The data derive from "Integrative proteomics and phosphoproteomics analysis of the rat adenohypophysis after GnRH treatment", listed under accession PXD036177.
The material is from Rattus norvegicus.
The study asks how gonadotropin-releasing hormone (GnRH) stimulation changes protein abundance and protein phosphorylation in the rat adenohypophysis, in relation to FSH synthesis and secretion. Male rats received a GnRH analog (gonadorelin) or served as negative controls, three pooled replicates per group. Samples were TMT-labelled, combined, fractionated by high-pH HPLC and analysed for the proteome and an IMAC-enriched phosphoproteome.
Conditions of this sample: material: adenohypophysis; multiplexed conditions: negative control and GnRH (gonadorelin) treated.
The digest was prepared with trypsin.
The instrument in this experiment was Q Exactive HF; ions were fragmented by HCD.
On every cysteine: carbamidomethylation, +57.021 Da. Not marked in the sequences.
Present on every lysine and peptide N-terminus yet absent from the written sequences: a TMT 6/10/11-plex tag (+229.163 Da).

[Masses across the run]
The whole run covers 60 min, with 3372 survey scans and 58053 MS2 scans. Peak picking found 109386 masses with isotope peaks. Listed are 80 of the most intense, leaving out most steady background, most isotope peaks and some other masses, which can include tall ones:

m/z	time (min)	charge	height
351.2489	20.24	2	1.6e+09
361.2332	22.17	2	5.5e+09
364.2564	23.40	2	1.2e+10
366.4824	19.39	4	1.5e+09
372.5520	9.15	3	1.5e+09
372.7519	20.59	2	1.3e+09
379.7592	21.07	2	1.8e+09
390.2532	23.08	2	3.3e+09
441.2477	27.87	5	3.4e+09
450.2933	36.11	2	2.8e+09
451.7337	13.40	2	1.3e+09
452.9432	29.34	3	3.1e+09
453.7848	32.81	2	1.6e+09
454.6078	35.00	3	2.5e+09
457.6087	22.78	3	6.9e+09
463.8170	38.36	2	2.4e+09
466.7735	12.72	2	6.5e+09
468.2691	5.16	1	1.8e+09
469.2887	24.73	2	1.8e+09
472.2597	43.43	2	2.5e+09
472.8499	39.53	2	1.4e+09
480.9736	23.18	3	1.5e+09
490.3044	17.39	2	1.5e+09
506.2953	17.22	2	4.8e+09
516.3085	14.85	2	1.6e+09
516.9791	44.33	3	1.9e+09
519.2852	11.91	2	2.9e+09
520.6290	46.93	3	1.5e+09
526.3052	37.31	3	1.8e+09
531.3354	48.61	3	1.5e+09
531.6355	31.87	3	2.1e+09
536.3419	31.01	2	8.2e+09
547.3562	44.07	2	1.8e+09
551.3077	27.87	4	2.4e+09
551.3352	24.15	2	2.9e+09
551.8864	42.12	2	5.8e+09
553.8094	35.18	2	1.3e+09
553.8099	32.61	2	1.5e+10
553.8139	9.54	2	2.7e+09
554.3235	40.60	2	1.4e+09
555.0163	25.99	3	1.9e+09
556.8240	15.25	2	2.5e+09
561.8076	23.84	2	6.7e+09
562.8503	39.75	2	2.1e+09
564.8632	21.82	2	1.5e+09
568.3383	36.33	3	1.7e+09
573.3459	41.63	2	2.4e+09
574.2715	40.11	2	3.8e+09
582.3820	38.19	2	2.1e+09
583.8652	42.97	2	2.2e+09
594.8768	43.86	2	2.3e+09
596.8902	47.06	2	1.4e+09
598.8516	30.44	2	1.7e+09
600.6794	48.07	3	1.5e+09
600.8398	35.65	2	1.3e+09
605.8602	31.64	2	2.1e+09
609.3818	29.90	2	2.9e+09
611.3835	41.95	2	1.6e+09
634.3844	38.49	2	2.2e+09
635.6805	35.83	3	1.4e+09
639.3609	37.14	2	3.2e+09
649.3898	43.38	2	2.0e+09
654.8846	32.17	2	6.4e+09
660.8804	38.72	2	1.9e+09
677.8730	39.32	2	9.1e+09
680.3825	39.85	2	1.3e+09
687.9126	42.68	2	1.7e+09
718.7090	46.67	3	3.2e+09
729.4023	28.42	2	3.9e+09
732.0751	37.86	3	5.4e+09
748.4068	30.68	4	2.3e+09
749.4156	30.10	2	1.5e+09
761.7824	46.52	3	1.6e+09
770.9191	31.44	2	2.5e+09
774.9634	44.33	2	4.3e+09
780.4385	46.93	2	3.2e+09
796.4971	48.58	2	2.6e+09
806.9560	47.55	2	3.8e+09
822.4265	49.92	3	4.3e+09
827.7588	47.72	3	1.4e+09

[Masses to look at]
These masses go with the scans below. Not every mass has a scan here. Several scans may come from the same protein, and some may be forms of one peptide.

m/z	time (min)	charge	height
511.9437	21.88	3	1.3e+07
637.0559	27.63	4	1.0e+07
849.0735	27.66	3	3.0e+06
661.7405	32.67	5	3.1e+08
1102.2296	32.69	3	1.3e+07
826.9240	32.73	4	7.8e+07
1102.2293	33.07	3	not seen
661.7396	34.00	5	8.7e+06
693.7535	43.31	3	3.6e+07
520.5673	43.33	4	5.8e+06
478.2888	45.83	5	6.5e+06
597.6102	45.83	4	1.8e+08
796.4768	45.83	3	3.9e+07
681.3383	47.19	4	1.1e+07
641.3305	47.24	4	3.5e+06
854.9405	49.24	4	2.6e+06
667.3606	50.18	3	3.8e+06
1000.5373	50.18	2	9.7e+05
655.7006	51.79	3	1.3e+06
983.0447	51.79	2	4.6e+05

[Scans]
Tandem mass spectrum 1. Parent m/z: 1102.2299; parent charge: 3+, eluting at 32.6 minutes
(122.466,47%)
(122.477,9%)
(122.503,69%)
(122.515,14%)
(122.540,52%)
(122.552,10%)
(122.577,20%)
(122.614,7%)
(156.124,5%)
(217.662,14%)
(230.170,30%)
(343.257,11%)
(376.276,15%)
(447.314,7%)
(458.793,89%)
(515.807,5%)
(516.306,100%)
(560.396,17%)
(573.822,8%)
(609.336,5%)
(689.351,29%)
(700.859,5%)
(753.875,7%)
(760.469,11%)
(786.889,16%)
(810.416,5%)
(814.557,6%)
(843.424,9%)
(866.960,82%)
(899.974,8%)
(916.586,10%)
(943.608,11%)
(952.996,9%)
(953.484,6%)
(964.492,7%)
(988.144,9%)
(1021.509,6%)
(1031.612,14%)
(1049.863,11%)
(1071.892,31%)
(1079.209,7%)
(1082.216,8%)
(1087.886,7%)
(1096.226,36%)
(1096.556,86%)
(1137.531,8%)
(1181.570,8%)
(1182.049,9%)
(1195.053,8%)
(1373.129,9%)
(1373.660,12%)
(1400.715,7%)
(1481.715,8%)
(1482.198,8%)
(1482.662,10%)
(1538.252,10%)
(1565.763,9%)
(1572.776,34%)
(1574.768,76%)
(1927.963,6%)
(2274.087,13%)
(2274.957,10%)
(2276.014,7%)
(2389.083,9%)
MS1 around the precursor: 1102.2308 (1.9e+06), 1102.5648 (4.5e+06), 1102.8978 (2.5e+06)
Labelled peaks:
376.276: y1 +K
447.314: y2 +A
560.396: y3 +L
760.469: y5 +AE
916.586: y6 +R
458.793: y6(2+)
1031.612: y7 +D
516.306: y7(2+)
573.822: y8(2+) +D
609.336: y9(2+) +A
689.351: y10(2+) +C
753.875: y11(2+) +E
810.416: y12(2+) +L
866.960: y13(2+) +L
952.996: y15(2+) +GD
1021.509: y16(2+) +H
1481.715: y21(2+)
988.144: y21(3+)
343.257: b1 +I
814.557: b3 +NK
943.608: b4 +E
1400.715: b7 +CCH
700.859: b7(2+)
1572.776: b9 +GD
786.889: b9(2+)
843.424: b10(2+) +L
899.974: b11(2+) +L
1927.963: b12 +E
964.492: b12(2+)
2274.087: b15 +CAD
1137.531: b15(2+)
2389.083: b16 +D
1195.053: b16(2+)
1373.129: b19(2+) +RAE
1096.226: precursor-18(3+)
1096.556: precursor-17(3+)
230.170: tag ion
Assignment: INKECCHGDLLECADDRAELAK, 99%

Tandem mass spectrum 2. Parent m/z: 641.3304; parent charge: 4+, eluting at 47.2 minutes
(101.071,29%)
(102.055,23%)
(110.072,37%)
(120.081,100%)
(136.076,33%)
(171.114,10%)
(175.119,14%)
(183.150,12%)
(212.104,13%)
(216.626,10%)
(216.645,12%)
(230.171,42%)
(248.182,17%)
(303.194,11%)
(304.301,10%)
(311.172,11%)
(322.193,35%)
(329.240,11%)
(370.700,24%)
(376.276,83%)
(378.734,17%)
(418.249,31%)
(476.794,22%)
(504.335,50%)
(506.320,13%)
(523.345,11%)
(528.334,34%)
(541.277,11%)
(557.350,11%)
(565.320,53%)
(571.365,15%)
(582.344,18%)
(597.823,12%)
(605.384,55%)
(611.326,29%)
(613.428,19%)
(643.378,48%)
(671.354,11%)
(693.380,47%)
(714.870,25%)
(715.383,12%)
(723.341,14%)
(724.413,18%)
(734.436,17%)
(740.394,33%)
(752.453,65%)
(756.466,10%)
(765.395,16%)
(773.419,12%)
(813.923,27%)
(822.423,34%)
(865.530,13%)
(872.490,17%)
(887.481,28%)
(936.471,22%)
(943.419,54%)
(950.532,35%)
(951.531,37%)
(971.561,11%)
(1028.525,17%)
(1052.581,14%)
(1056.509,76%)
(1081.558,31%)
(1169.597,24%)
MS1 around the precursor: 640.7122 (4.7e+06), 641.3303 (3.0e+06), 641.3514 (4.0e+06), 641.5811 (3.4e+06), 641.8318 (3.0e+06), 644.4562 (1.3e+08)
Labelled peaks:
175.119: y1 +R
611.326: y5
724.413: y6 +L
887.481: y7 +Y
1081.558: y9 +GH
541.277: y9(2+)
597.823: y10(2+) +L
671.354: y11(2+) +F
714.870: y12(2+) +S
765.395: y13(2+) +T
813.923: y14(2+) +P
418.249: b2 +TS
565.320: b3 +F
693.380: b4 +Q
822.423: b5 +E
936.471: b6 +N
101.071: immonium Q
102.055: immonium E
110.072: immonium H
120.081: immonium F
136.076: immonium Y
230.171: tag ion
Assignment: TSFQENPTSFLGHYLHEVAR, 99%

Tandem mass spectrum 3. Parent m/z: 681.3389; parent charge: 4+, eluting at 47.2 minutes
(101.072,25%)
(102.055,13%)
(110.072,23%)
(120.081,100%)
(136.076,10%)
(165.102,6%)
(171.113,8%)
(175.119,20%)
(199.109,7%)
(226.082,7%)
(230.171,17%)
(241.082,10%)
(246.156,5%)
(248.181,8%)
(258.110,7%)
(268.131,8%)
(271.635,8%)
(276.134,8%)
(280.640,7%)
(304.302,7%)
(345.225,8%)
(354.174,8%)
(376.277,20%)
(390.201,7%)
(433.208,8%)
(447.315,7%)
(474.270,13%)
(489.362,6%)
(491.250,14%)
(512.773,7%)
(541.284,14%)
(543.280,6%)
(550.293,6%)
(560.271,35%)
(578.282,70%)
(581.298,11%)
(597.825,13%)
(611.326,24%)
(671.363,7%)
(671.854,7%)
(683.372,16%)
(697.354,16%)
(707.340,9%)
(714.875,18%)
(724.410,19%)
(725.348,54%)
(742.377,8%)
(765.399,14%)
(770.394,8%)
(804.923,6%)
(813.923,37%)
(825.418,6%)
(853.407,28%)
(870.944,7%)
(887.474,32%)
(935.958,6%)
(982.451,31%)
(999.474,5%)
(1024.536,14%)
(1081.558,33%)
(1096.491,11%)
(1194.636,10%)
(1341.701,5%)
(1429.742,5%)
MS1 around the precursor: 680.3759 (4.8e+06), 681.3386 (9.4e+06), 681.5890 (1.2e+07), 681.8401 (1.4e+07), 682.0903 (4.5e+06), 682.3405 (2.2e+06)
Against scan 2, this peptide measures about 160.03 Da heavier. The peaks in common include that scan's y7, y9, y9(2+), y10(2+), y11(2+), y12(2+), y13(2+) and y14(2+). Shifted by that mass: scan 2's b2 to 578.282 (b3 here), b3 to 725.348 (b4 here), b4 to 853.407 (b5 here), b5 to 982.451 (b6 here), b6 to 1096.491 (b7 here).
Labelled peaks:
175.119: y1 +R
246.156: y2 +A
345.225: y3 +V
474.270: y4 +E
611.326: y5 +H
724.410: y6 +L
887.474: y7 +Y
1024.536: y8 +H
512.773: y8(2+)
1081.558: y9 +G
541.284: y9(2+)
1194.636: y10 +L
597.825: y10(2+)
1341.701: y11 +F
671.363: y11(2+)
714.875: y12(2+) +S
765.399: y13(2+) +T
813.923: y14(2+) +P
870.944: y15(2+) +N
390.201: b1 +C
491.250: b2 +T
578.282: b3 +S
725.348: b4 +F
853.407: b5 +Q
982.451: b6 +E
1096.491: b7 +N
804.923: y14-18(2+)
560.271: b3-18
707.340: b4-18
550.293: a3
697.354: a4
825.418: a5
171.113: int. LG
199.109: int. PT
258.110: int. QE
276.134: int. FQ
433.208: int. PTSF
101.072: immonium Q
102.055: immonium E
110.072: immonium H
120.081: immonium F
136.076: immonium Y
230.171: tag ion
Assignment: CTSFQENPTSFLGHYLHEVAR, 99%

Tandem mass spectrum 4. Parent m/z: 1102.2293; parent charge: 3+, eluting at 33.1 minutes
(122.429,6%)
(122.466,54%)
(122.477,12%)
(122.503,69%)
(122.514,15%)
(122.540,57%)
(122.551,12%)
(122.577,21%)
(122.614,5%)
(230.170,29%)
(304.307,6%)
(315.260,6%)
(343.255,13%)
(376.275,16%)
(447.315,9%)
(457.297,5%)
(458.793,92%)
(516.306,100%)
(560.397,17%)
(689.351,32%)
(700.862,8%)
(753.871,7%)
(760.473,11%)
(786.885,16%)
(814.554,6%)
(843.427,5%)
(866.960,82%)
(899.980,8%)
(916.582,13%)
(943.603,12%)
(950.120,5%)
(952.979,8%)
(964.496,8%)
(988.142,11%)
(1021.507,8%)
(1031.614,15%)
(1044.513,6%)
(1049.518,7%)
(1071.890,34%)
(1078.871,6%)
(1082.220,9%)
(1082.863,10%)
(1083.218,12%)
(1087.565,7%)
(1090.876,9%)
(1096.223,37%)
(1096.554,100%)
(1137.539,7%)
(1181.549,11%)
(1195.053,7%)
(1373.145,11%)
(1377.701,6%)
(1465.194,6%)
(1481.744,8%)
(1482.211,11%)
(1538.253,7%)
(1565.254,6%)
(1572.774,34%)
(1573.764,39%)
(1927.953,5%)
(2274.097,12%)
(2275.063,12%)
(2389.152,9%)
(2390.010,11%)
Same precursor as scan 1. Shared peaks include that scan's y7(2+), y10(2+), y11(2+), y13(2+), y15(2+), y16(2+), y21(2+) and y21(3+).
Labelled peaks:
376.275: y1 +K
447.315: y2 +A
560.397: y3 +L
760.473: y5 +AE
916.582: y6 +R
458.793: y6(2+)
1031.614: y7 +D
516.306: y7(2+)
1377.701: y10 +CAD
689.351: y10(2+)
753.871: y11(2+) +E
866.960: y13(2+) +LL
952.979: y15(2+) +GD
1021.507: y16(2+) +H
1181.549: y18(2+) +CC
1481.744: y21(2+) +NKE
988.142: y21(3+)
343.255: b1 +I
457.297: b2 +N
814.554: b3 +K
943.603: b4 +E
700.862: b7(2+) +CCH
1572.774: b9 +GD
786.885: b9(2+)
843.427: b10(2+) +L
899.980: b11(2+) +L
1927.953: b12 +E
964.496: b12(2+)
1044.513: b13(2+) +C
2274.097: b15 +AD
1137.539: b15(2+)
1195.053: b16(2+) +D
1373.145: b19(2+) +RAE
1465.194: b21(2+) +LA
315.260: a1
1096.223: precursor-18(3+)
1096.554: precursor-17(3+)
230.170: tag ion
1573.764: b9 13C
Assignment: INKECCHGDLLECADDRAELAK, 99%

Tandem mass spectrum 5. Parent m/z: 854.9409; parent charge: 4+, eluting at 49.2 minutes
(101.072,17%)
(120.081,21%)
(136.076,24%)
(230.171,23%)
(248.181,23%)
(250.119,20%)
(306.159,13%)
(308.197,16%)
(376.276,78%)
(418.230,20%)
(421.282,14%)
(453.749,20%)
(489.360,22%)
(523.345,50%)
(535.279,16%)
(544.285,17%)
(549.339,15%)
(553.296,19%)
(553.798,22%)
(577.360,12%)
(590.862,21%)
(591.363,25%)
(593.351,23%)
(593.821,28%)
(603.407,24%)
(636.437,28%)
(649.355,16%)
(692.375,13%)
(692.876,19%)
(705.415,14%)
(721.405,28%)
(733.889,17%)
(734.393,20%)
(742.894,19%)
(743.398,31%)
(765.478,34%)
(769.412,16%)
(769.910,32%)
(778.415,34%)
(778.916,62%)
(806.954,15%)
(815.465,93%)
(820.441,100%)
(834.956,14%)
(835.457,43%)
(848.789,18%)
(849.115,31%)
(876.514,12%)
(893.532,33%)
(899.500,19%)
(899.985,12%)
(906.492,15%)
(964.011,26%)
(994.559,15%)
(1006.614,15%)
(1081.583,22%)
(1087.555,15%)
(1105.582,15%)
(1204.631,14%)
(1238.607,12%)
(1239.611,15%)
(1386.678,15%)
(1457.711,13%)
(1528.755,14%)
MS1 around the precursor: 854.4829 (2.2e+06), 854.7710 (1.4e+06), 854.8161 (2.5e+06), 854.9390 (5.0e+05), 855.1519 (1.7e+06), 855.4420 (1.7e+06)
Labelled peaks:
376.276: y1 +K
489.360: y2 +L
603.407: y3 +N
994.559: y7
1081.583: y8 +S
815.465: y13(2+)
577.360: b3 +YLA
705.415: b5 +GA
820.441: b6 +D
1105.582: b9 +PST
1204.631: b10 +V
806.954: y13-17(2+)
899.500: b7-18
1087.555: b9-18
308.197: int. PPI
421.282: int. PPII
549.339: int. PPIIQ
101.072: immonium Q
136.076: immonium Y
230.171: tag ion
Assignment: YLAGADPSTVEMCYPPIIQSGGNYNLK, 90%

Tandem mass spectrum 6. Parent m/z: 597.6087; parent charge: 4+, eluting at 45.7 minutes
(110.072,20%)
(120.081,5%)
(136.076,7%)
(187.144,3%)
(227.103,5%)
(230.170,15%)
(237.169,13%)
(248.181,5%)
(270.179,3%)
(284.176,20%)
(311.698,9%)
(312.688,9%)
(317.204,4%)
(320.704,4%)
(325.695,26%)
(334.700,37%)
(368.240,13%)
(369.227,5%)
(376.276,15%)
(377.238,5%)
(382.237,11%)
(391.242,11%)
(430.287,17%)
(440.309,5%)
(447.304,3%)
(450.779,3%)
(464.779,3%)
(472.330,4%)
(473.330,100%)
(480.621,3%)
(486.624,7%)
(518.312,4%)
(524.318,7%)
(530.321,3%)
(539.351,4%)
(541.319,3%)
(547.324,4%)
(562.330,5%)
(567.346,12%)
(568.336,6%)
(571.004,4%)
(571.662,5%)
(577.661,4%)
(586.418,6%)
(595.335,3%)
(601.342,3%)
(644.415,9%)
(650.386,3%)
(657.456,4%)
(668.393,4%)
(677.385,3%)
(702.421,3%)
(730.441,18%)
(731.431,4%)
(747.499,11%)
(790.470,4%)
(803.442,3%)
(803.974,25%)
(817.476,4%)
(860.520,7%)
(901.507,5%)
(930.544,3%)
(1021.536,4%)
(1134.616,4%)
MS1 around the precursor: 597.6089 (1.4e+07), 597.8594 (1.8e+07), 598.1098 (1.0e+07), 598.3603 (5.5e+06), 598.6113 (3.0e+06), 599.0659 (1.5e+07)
Labelled peaks:
376.276: y1 +K
473.330: y2 +P
237.169: y2(2+)
586.418: y3 +I
657.456: y4 +A
817.476: y5 +C
644.415: y7(2+) +KL
730.441: y9(2+) +GD
803.974: y10(2+) +F
860.520: y11(2+) +L
317.204: b1 +S
430.287: b2 +I
567.346: b3 +H
284.176: b3(2+)
668.393: b4 +T
334.700: b4(2+)
391.242: b5(2+) +L
464.779: b6(2+) +F
486.624: b9(3+) +GDK
524.318: b10(3+) +L
577.661: b11(3+) +C
901.507: b12(2+) +A
601.342: b12(3+)
650.386: b4-18
325.695: b4-18(2+)
382.237: b5-18(2+)
539.351: a3
677.385: int. FGDK
702.421: int. KLCA
110.072: immonium H
120.081: immonium F
230.170: tag ion
Assignment: SIHTLFGDKLCAIPK, 99%

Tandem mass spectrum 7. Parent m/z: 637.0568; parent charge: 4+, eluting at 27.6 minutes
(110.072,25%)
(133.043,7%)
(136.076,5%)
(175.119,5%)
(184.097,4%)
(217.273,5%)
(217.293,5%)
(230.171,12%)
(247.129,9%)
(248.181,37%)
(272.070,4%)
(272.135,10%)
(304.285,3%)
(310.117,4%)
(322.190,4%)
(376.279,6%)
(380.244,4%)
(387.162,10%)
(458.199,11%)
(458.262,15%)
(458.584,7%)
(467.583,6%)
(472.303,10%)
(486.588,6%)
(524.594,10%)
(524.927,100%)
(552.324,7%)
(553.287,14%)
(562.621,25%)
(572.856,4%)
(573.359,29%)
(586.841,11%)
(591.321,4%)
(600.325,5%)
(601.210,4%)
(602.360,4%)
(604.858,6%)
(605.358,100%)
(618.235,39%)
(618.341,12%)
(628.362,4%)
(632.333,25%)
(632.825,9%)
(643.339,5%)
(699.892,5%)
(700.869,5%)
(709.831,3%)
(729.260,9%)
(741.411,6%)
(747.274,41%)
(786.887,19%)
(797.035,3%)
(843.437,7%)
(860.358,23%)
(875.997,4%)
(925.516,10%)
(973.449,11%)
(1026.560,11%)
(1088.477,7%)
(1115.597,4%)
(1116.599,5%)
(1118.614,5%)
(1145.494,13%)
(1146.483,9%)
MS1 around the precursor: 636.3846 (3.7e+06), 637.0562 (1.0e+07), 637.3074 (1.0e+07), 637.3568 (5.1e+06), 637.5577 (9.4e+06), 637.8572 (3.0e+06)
Relative to scan 4, the neutral mass is about 759.47 Da lighter. The peaks in common include that scan's b7(2+), b9(2+) and b10(2+). Shifted by that mass: that scan's y10 to 618.235 (y5 here).
Labelled peaks:
175.119: y1 +R
272.135: y2 +D(-18.01)
387.162: y3 +D
458.199: y4 +A
618.235: y5 +C
747.274: y6 +E
860.358: y7 +L
973.449: y8 +L
1088.477: y9 +D
1145.494: y10 +G
472.303: b4(2+)
552.324: b5(2+) +C
632.333: b6(2+) +C
700.869: b7(2+) +H
467.583: b7(3+)
486.588: b8(3+) +G
786.887: b9(2+) +D
524.927: b9(3+)
843.437: b10(2+) +L
562.621: b10(3+)
600.325: b11(3+) +L
643.339: b12(3+) +E
601.210: y5-17
729.260: y6-18
310.117: int. HGD
110.072: immonium H
133.043: immonium C(cam)
230.171: tag ion
Assignment: INKECCHGDLLECADD(-18.01)R, 75%; else INKECCHGDLLECAD(-18.01)DR, 10%

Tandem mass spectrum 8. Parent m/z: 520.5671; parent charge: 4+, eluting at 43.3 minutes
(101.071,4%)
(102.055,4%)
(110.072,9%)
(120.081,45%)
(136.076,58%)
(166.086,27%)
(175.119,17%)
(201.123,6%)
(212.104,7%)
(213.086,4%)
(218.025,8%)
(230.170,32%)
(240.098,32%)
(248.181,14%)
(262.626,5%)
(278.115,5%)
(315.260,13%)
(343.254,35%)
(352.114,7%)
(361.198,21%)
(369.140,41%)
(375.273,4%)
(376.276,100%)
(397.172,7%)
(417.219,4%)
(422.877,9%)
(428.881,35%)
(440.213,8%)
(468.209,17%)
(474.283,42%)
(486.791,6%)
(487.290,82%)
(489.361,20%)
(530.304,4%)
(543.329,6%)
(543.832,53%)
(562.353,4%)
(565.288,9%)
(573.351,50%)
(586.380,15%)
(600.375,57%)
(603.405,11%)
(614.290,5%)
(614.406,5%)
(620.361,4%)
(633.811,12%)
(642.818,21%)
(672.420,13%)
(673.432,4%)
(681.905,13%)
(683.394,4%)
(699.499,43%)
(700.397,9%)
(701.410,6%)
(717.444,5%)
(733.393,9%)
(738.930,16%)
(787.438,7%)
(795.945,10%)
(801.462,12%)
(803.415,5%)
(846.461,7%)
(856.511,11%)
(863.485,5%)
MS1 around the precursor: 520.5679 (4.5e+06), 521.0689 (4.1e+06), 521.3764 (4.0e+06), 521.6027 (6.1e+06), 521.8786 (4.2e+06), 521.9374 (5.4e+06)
Labelled peaks:
376.276: y1 +K
489.361: y2 +I
603.405: y3 +N
717.444: y4 +N
487.290: b5(2+)
543.832: b6(2+) +I
600.375: b7(2+) +L
681.905: b8(2+) +Y
738.930: b9(2+) +N
795.945: b10(2+) +N
586.380: y3-17
863.485: y5-17
787.438: b10-17(2+)
136.076: immonium Y
230.170: tag ion
Assignment: GDKVDILYNNIK, 99%

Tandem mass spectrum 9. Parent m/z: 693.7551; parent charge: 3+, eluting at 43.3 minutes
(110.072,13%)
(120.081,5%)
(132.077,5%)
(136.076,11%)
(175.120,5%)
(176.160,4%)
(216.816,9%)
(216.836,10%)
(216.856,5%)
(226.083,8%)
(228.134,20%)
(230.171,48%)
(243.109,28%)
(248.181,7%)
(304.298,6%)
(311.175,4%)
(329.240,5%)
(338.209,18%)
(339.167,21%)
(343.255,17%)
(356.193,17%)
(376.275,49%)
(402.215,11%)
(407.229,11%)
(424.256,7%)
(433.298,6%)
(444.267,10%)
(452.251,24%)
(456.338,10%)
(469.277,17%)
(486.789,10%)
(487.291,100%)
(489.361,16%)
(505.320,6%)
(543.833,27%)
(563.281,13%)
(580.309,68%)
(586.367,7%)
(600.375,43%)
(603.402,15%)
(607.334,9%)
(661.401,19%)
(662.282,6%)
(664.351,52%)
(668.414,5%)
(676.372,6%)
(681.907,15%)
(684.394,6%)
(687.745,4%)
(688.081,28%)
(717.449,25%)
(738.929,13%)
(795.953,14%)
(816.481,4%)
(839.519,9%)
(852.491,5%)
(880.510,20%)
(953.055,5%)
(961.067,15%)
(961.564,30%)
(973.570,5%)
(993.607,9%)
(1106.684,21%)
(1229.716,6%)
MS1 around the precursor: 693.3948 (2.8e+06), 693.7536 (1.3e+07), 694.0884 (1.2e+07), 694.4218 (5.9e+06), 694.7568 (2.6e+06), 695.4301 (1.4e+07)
The same neutral mass as scan 8, in a different charge state and at about the same time. The peaks in common include scan 8's b7(2+), b8(2+), b9(2+), b10(2+), y1, y2, y3 and y4.
Labelled peaks:
376.275: y1 +K
489.361: y2 +I
603.402: y3 +N
717.449: y4 +N
880.510: y5 +Y
993.607: y6 +L
1106.684: y7 +I
839.519: y10(2+) +KVD
402.215: b2 +GD
973.570: b5 +KVD
487.291: b5(2+)
543.833: b6(2+) +I
600.375: b7(2+) +L
681.907: b8(2+) +Y
738.929: b9(2+) +N
795.953: b10(2+) +N
852.491: b11(2+) +I
687.745: precursor-18(3+)
688.081: precursor-17(3+)
228.134: int. NI
136.076: immonium Y
230.171: tag ion
Assignment: GDKVDILYNNIK, 99%

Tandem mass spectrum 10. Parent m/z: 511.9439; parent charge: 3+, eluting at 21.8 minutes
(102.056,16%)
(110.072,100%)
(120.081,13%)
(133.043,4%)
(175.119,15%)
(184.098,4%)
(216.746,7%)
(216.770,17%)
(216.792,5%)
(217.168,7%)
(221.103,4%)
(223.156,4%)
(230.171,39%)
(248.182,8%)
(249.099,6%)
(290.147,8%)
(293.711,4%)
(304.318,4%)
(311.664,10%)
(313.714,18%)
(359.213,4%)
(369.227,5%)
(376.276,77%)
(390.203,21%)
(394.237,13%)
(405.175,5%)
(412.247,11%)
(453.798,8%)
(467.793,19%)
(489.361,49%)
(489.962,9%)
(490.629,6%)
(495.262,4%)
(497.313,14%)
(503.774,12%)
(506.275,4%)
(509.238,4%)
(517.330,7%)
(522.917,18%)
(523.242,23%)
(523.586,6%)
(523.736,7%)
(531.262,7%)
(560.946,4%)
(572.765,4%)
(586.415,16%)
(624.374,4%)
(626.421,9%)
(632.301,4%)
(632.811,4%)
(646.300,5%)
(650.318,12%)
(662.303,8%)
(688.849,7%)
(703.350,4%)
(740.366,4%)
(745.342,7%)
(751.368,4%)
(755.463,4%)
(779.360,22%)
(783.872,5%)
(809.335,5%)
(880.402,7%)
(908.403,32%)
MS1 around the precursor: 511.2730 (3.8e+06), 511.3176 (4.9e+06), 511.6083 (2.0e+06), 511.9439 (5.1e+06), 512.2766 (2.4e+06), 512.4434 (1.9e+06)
Labelled peaks:
376.276: y1 +K
489.361: y2 +I
626.421: y3 +H
313.714: y3(2+)
755.463: y4 +E
390.203: b1 +C
650.318: b3 +PY
779.360: b4 +E
908.403: b5 +E
369.227: y4-18(2+)
632.301: b3-18
751.368: a4
509.238: int. EEHI
102.056: immonium E
110.072: immonium H
133.043: immonium C(cam)
230.171: tag ion
Assignment: CPYEEHIK, 99%

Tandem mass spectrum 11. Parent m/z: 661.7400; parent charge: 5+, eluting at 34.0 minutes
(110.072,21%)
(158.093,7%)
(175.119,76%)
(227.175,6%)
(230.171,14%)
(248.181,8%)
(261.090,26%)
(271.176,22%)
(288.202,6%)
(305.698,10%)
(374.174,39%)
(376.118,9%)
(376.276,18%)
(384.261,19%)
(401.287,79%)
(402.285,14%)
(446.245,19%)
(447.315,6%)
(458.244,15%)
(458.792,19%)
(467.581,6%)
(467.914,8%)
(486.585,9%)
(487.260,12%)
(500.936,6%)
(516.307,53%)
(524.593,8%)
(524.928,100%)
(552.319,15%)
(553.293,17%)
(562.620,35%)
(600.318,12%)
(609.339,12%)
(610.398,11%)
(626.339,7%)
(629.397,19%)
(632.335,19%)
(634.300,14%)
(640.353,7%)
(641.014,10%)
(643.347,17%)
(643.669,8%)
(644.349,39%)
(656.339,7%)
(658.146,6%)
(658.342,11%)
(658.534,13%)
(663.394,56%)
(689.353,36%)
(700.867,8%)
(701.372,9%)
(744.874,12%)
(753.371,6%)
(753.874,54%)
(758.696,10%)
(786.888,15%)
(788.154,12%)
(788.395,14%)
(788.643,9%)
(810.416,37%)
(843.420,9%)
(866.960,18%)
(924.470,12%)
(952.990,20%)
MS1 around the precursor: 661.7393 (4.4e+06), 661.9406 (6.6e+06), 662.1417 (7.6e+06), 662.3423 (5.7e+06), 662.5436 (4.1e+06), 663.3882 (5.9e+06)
Same neutral mass as scan 4, in a different charge state. Shared peaks include that scan's y1, y2, y6(2+), y7(2+), y10(2+), y11(2+), y13(2+) and y15(2+).
Labelled peaks:
376.276: y1 +K
447.315: y2 +A
458.792: y6(2+)
516.307: y7(2+) +D
609.339: y9(2+) +AD
689.353: y10(2+) +C
753.874: y11(2+) +E
810.416: y12(2+) +L
866.960: y13(2+) +L
924.470: y14(2+) +D
952.990: y15(2+) +G
552.319: b5(2+)
632.335: b6(2+) +C
700.867: b7(2+) +H
467.581: b7(3+)
486.585: b8(3+) +G
786.888: b9(2+) +D
524.928: b9(3+)
562.620: b10(3+) +L
600.318: b11(3+) +L
758.696: b15(3+)
744.874: y11-18(2+)
658.146: precursor-18(5+)
658.342: precursor-17(5+)
227.175: int. LL
110.072: immonium H
230.171: tag ion
467.914: b7(3+) 13C
701.372: b7(2+) 13C
Assignment: INKECCHGDLLECADDRAELAK, 99%

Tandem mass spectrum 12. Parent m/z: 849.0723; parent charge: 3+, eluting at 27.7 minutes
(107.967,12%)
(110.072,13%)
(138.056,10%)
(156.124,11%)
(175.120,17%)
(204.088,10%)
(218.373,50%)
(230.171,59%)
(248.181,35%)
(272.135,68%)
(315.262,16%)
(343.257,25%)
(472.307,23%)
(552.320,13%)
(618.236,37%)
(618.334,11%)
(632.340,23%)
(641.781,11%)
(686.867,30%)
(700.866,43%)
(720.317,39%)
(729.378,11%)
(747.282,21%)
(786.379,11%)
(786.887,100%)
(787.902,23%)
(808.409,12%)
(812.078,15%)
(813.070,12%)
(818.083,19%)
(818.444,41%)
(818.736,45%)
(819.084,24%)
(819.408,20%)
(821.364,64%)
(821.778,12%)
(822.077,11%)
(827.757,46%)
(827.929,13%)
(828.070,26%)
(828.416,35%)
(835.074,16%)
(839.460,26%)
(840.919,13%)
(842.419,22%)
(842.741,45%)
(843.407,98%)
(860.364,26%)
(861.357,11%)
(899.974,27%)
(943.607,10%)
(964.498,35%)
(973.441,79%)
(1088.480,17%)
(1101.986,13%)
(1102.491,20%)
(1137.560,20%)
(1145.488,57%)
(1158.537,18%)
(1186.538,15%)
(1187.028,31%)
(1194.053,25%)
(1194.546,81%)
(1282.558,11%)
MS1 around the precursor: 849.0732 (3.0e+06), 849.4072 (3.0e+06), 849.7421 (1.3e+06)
Compared with scan 11, the neutral mass is about 759.47 Da lighter. Recurring here: that scan's b5(2+), b6(2+), b7(2+) and b9(2+).
Labelled peaks:
175.120: y1 +R
272.135: y2 +D(-18.01)
618.236: y5 +CAD
747.282: y6 +E
860.364: y7 +L
973.441: y8 +L
1088.480: y9 +D
1145.488: y10 +G
1282.558: y11 +H
641.781: y11(2+)
1101.986: y16(2+)
343.257: b1 +I
943.607: b4 +NKE
472.307: b4(2+)
552.320: b5(2+) +C
632.340: b6(2+) +C
700.866: b7(2+) +H
729.378: b8(2+) +G
786.887: b9(2+) +D
899.974: b11(2+) +LL
964.498: b12(2+) +E
1137.560: b15(2+) +CAD
315.262: a1
843.407: precursor-17(3+)
110.072: immonium H
230.171: tag ion
1102.491: y16(2+) 13C
Assignment: INKECCHGDLLECADD(-18.01)R, 90%

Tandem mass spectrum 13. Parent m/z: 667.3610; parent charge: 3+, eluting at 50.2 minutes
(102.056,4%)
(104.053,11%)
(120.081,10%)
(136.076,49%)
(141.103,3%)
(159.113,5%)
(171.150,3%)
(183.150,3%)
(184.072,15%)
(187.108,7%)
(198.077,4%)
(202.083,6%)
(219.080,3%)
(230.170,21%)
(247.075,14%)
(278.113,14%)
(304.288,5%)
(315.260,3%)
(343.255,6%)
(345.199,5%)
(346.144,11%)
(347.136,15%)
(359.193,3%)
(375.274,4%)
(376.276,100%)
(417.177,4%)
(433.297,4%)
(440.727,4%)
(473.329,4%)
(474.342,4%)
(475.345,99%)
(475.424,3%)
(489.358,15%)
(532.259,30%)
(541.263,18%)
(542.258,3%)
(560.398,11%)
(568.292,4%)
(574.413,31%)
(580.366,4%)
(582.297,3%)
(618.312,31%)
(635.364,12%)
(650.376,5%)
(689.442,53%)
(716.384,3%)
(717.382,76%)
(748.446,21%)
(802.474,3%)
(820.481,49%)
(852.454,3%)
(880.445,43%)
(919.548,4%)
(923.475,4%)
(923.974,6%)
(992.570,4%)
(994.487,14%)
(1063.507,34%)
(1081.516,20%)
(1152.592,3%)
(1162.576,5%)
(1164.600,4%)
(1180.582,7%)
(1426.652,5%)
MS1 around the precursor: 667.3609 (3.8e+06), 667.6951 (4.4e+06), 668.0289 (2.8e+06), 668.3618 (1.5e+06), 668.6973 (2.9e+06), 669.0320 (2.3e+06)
Labelled peaks:
376.276: y1 +K
475.345: y2 +V
574.413: y3 +V
689.442: y4 +D
820.481: y5 +M
919.548: y6 +V
343.255: b1 +I
618.312: b3 +CD
717.382: b4 +V
880.445: b5 +Y
994.487: b6 +N
1081.516: b7 +S
1180.582: b8 +V
1426.652: b10 +MD
802.474: y5-18
1063.507: b7-18
1162.576: b8-18
315.260: a1
852.454: a5
1152.592: a8
159.113: int. SV-28
184.072: int. NS-18
187.108: int. SV
202.083: int. NS
219.080: int. MD-28
247.075: int. MD
278.113: int. YN
346.144: int. VMD
104.053: immonium M
136.076: immonium Y
230.170: tag ion
Assignment: ICDVYNSVMDVVK, 99%

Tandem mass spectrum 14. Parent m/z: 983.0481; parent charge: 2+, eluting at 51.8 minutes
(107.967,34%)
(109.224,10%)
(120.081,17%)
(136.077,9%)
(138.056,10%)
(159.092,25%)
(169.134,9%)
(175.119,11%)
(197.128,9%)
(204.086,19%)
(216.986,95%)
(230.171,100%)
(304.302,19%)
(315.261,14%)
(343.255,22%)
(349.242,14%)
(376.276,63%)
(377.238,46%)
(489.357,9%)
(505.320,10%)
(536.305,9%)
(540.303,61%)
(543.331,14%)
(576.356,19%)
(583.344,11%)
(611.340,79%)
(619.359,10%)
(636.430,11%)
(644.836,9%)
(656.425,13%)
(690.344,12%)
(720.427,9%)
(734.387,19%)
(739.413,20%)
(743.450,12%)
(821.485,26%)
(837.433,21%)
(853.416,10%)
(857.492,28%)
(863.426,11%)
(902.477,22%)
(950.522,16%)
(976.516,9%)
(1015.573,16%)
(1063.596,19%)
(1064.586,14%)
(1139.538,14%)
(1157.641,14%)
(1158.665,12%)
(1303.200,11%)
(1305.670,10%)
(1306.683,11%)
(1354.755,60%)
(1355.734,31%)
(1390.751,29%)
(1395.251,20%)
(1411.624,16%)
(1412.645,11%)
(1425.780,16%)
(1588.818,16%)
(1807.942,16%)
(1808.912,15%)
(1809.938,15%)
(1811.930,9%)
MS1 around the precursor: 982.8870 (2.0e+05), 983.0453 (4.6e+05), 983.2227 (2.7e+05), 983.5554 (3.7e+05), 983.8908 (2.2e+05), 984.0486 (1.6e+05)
Labelled peaks:
376.276: y1 +K
505.320: y2 +E
576.356: y3 +A
739.413: y4 +Y
902.477: y5 +Y
1015.573: y6 +L
1354.755: y9 +PEL
1425.780: y10 +A
377.238: b1 +F
540.303: b2 +Y
611.340: b3 +A
837.433: b5 +PE
950.522: b6 +L
1063.596: b7 +L
349.242: a1
583.344: a3
120.081: immonium F
136.077: immonium Y
230.171: tag ion
Assignment: FYAPELLYYAEK, 99%

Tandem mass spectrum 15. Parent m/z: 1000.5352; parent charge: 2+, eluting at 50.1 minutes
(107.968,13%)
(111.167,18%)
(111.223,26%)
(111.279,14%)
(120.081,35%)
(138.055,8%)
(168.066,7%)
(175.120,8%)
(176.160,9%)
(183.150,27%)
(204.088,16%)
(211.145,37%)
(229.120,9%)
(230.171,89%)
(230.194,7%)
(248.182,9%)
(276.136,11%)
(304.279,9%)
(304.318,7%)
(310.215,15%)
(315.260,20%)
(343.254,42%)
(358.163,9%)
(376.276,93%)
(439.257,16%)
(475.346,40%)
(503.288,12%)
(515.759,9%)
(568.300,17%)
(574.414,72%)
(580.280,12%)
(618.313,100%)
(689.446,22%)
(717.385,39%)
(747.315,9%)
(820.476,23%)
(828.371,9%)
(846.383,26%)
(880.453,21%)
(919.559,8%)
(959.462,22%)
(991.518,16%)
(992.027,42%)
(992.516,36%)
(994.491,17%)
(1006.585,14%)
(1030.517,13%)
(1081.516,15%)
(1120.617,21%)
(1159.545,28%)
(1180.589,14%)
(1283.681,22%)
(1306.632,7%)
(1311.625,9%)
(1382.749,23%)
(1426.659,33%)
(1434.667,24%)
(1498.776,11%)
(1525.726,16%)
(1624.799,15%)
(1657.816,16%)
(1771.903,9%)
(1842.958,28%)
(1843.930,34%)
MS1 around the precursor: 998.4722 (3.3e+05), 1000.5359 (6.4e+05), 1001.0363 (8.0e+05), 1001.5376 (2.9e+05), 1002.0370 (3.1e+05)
The same neutral mass as scan 13, at another charge and at about the same time. Shared peaks include that scan's b8, b10, y1, y2, y3, y4, y5 and y6.
Labelled peaks:
376.276: y1 +K
475.346: y2 +V
574.414: y3 +V
689.446: y4 +D
820.476: y5 +M
919.559: y6 +V
1006.585: y7 +S
1120.617: y8 +N
1283.681: y9 +Y
1382.749: y10 +V
1657.816: y12 +CD
343.254: b1 +I
503.288: b2 +C
618.313: b3 +D
717.385: b4 +V
880.453: b5 +Y
994.491: b6 +N
1081.516: b7 +S
1180.589: b8 +V
1311.625: b9 +M
1426.659: b10 +D
1525.726: b11 +V
1624.799: b12 +V
315.260: a1
991.518: precursor-18(2+)
992.027: precursor-17(2+)
230.171: tag ion
Assignment: ICDVYNSVMDVVK, 99%

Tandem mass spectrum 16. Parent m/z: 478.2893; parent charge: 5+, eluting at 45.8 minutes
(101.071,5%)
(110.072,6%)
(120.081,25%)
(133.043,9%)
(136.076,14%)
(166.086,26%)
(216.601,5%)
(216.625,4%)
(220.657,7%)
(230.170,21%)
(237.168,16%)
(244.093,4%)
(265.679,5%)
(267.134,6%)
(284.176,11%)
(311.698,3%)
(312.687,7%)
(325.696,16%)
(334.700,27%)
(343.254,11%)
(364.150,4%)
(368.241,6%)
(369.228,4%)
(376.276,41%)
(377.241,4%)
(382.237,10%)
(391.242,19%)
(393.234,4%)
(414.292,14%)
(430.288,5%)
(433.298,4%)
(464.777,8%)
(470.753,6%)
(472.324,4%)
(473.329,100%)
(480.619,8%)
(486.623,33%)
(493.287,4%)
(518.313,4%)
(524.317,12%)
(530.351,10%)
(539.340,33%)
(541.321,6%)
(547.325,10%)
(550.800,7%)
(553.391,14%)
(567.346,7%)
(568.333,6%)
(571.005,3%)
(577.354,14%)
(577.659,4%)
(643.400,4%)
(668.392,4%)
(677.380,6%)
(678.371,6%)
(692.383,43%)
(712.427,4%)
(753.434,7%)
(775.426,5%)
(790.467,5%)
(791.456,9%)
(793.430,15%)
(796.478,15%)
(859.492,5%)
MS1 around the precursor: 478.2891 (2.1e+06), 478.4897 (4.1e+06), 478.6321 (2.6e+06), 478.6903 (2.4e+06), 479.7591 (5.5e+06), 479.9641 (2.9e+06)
The same neutral mass as scan 6, in a different charge state and at about the same time. Shared peaks include scan 6's b5(2+), b6(2+), b9(3+), b10(3+), b11(3+), y1, y2 and y2(2+).
Labelled peaks:
376.276: y1 +K
473.329: y2 +P
237.168: y2(2+)
430.288: b2 +SI
567.346: b3 +H
284.176: b3(2+)
668.392: b4 +T
334.700: b4(2+)
391.242: b5(2+) +L
464.777: b6(2+) +F
493.287: b7(2+) +G
550.800: b8(2+) +D
486.623: b9(3+) +K
524.317: b10(3+) +L
577.659: b11(3+) +C
325.696: b4-18(2+)
382.237: b5-18(2+)
796.478: precursor(3+)
643.400: int. GDKL
677.380: int. FGDK
110.072: immonium H
120.081: immonium F
133.043: immonium C(cam)
230.170: tag ion
Assignment: SIHTLFGDKLCAIPK, 99%

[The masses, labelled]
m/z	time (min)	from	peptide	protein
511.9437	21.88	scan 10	CPYEEHIK	Alb
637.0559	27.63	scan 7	INKECCHGDLLECADD(-18.01)R (site uncertain)	Alb
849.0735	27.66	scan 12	INKECCHGDLLECADD(-18.01)R	Alb
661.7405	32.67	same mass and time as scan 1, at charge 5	INKECCHGDLLECADDRAELAK	Alb
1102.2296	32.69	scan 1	INKECCHGDLLECADDRAELAK	Alb
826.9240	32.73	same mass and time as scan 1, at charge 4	INKECCHGDLLECADDRAELAK	Alb
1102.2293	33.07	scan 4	INKECCHGDLLECADDRAELAK	Alb
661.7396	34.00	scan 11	INKECCHGDLLECADDRAELAK	Alb
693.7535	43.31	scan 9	GDKVDILYNNIK	Supt16h
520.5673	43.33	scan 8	GDKVDILYNNIK	Supt16h
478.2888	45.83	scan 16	SIHTLFGDKLCAIPK	Alb
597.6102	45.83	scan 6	SIHTLFGDKLCAIPK	Alb
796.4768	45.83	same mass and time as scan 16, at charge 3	SIHTLFGDKLCAIPK	Alb
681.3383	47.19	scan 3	CTSFQENPTSFLGHYLHEVAR	Alb
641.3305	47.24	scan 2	TSFQENPTSFLGHYLHEVAR	Alb
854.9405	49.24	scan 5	YLAGADPSTVEMCYPPIIQSGGNYNLK	Supt16h
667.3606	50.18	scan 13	ICDVYNSVMDVVK	Supt16h
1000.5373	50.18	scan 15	ICDVYNSVMDVVK	Supt16h
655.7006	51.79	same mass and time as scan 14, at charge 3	FYAPELLYYAEK	Alb
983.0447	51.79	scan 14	FYAPELLYYAEK	Alb

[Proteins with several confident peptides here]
- Scans 1, 2, 3, 4, 6, 7, 10, 11, 12, 14 and 16: 7 peptides of Albumin (Alb, P02770). These scans cover residues 58-65, 89-103, 148-168, 173-184 and 265-286 of its 608 residues.
- Scans 5, 8, 9, 13 and 15: 3 peptides of FACT complex subunit (Supt16h, D4A4J0). These scans cover residues 230-256, 322-334 and 694-705 of its 1047 residues.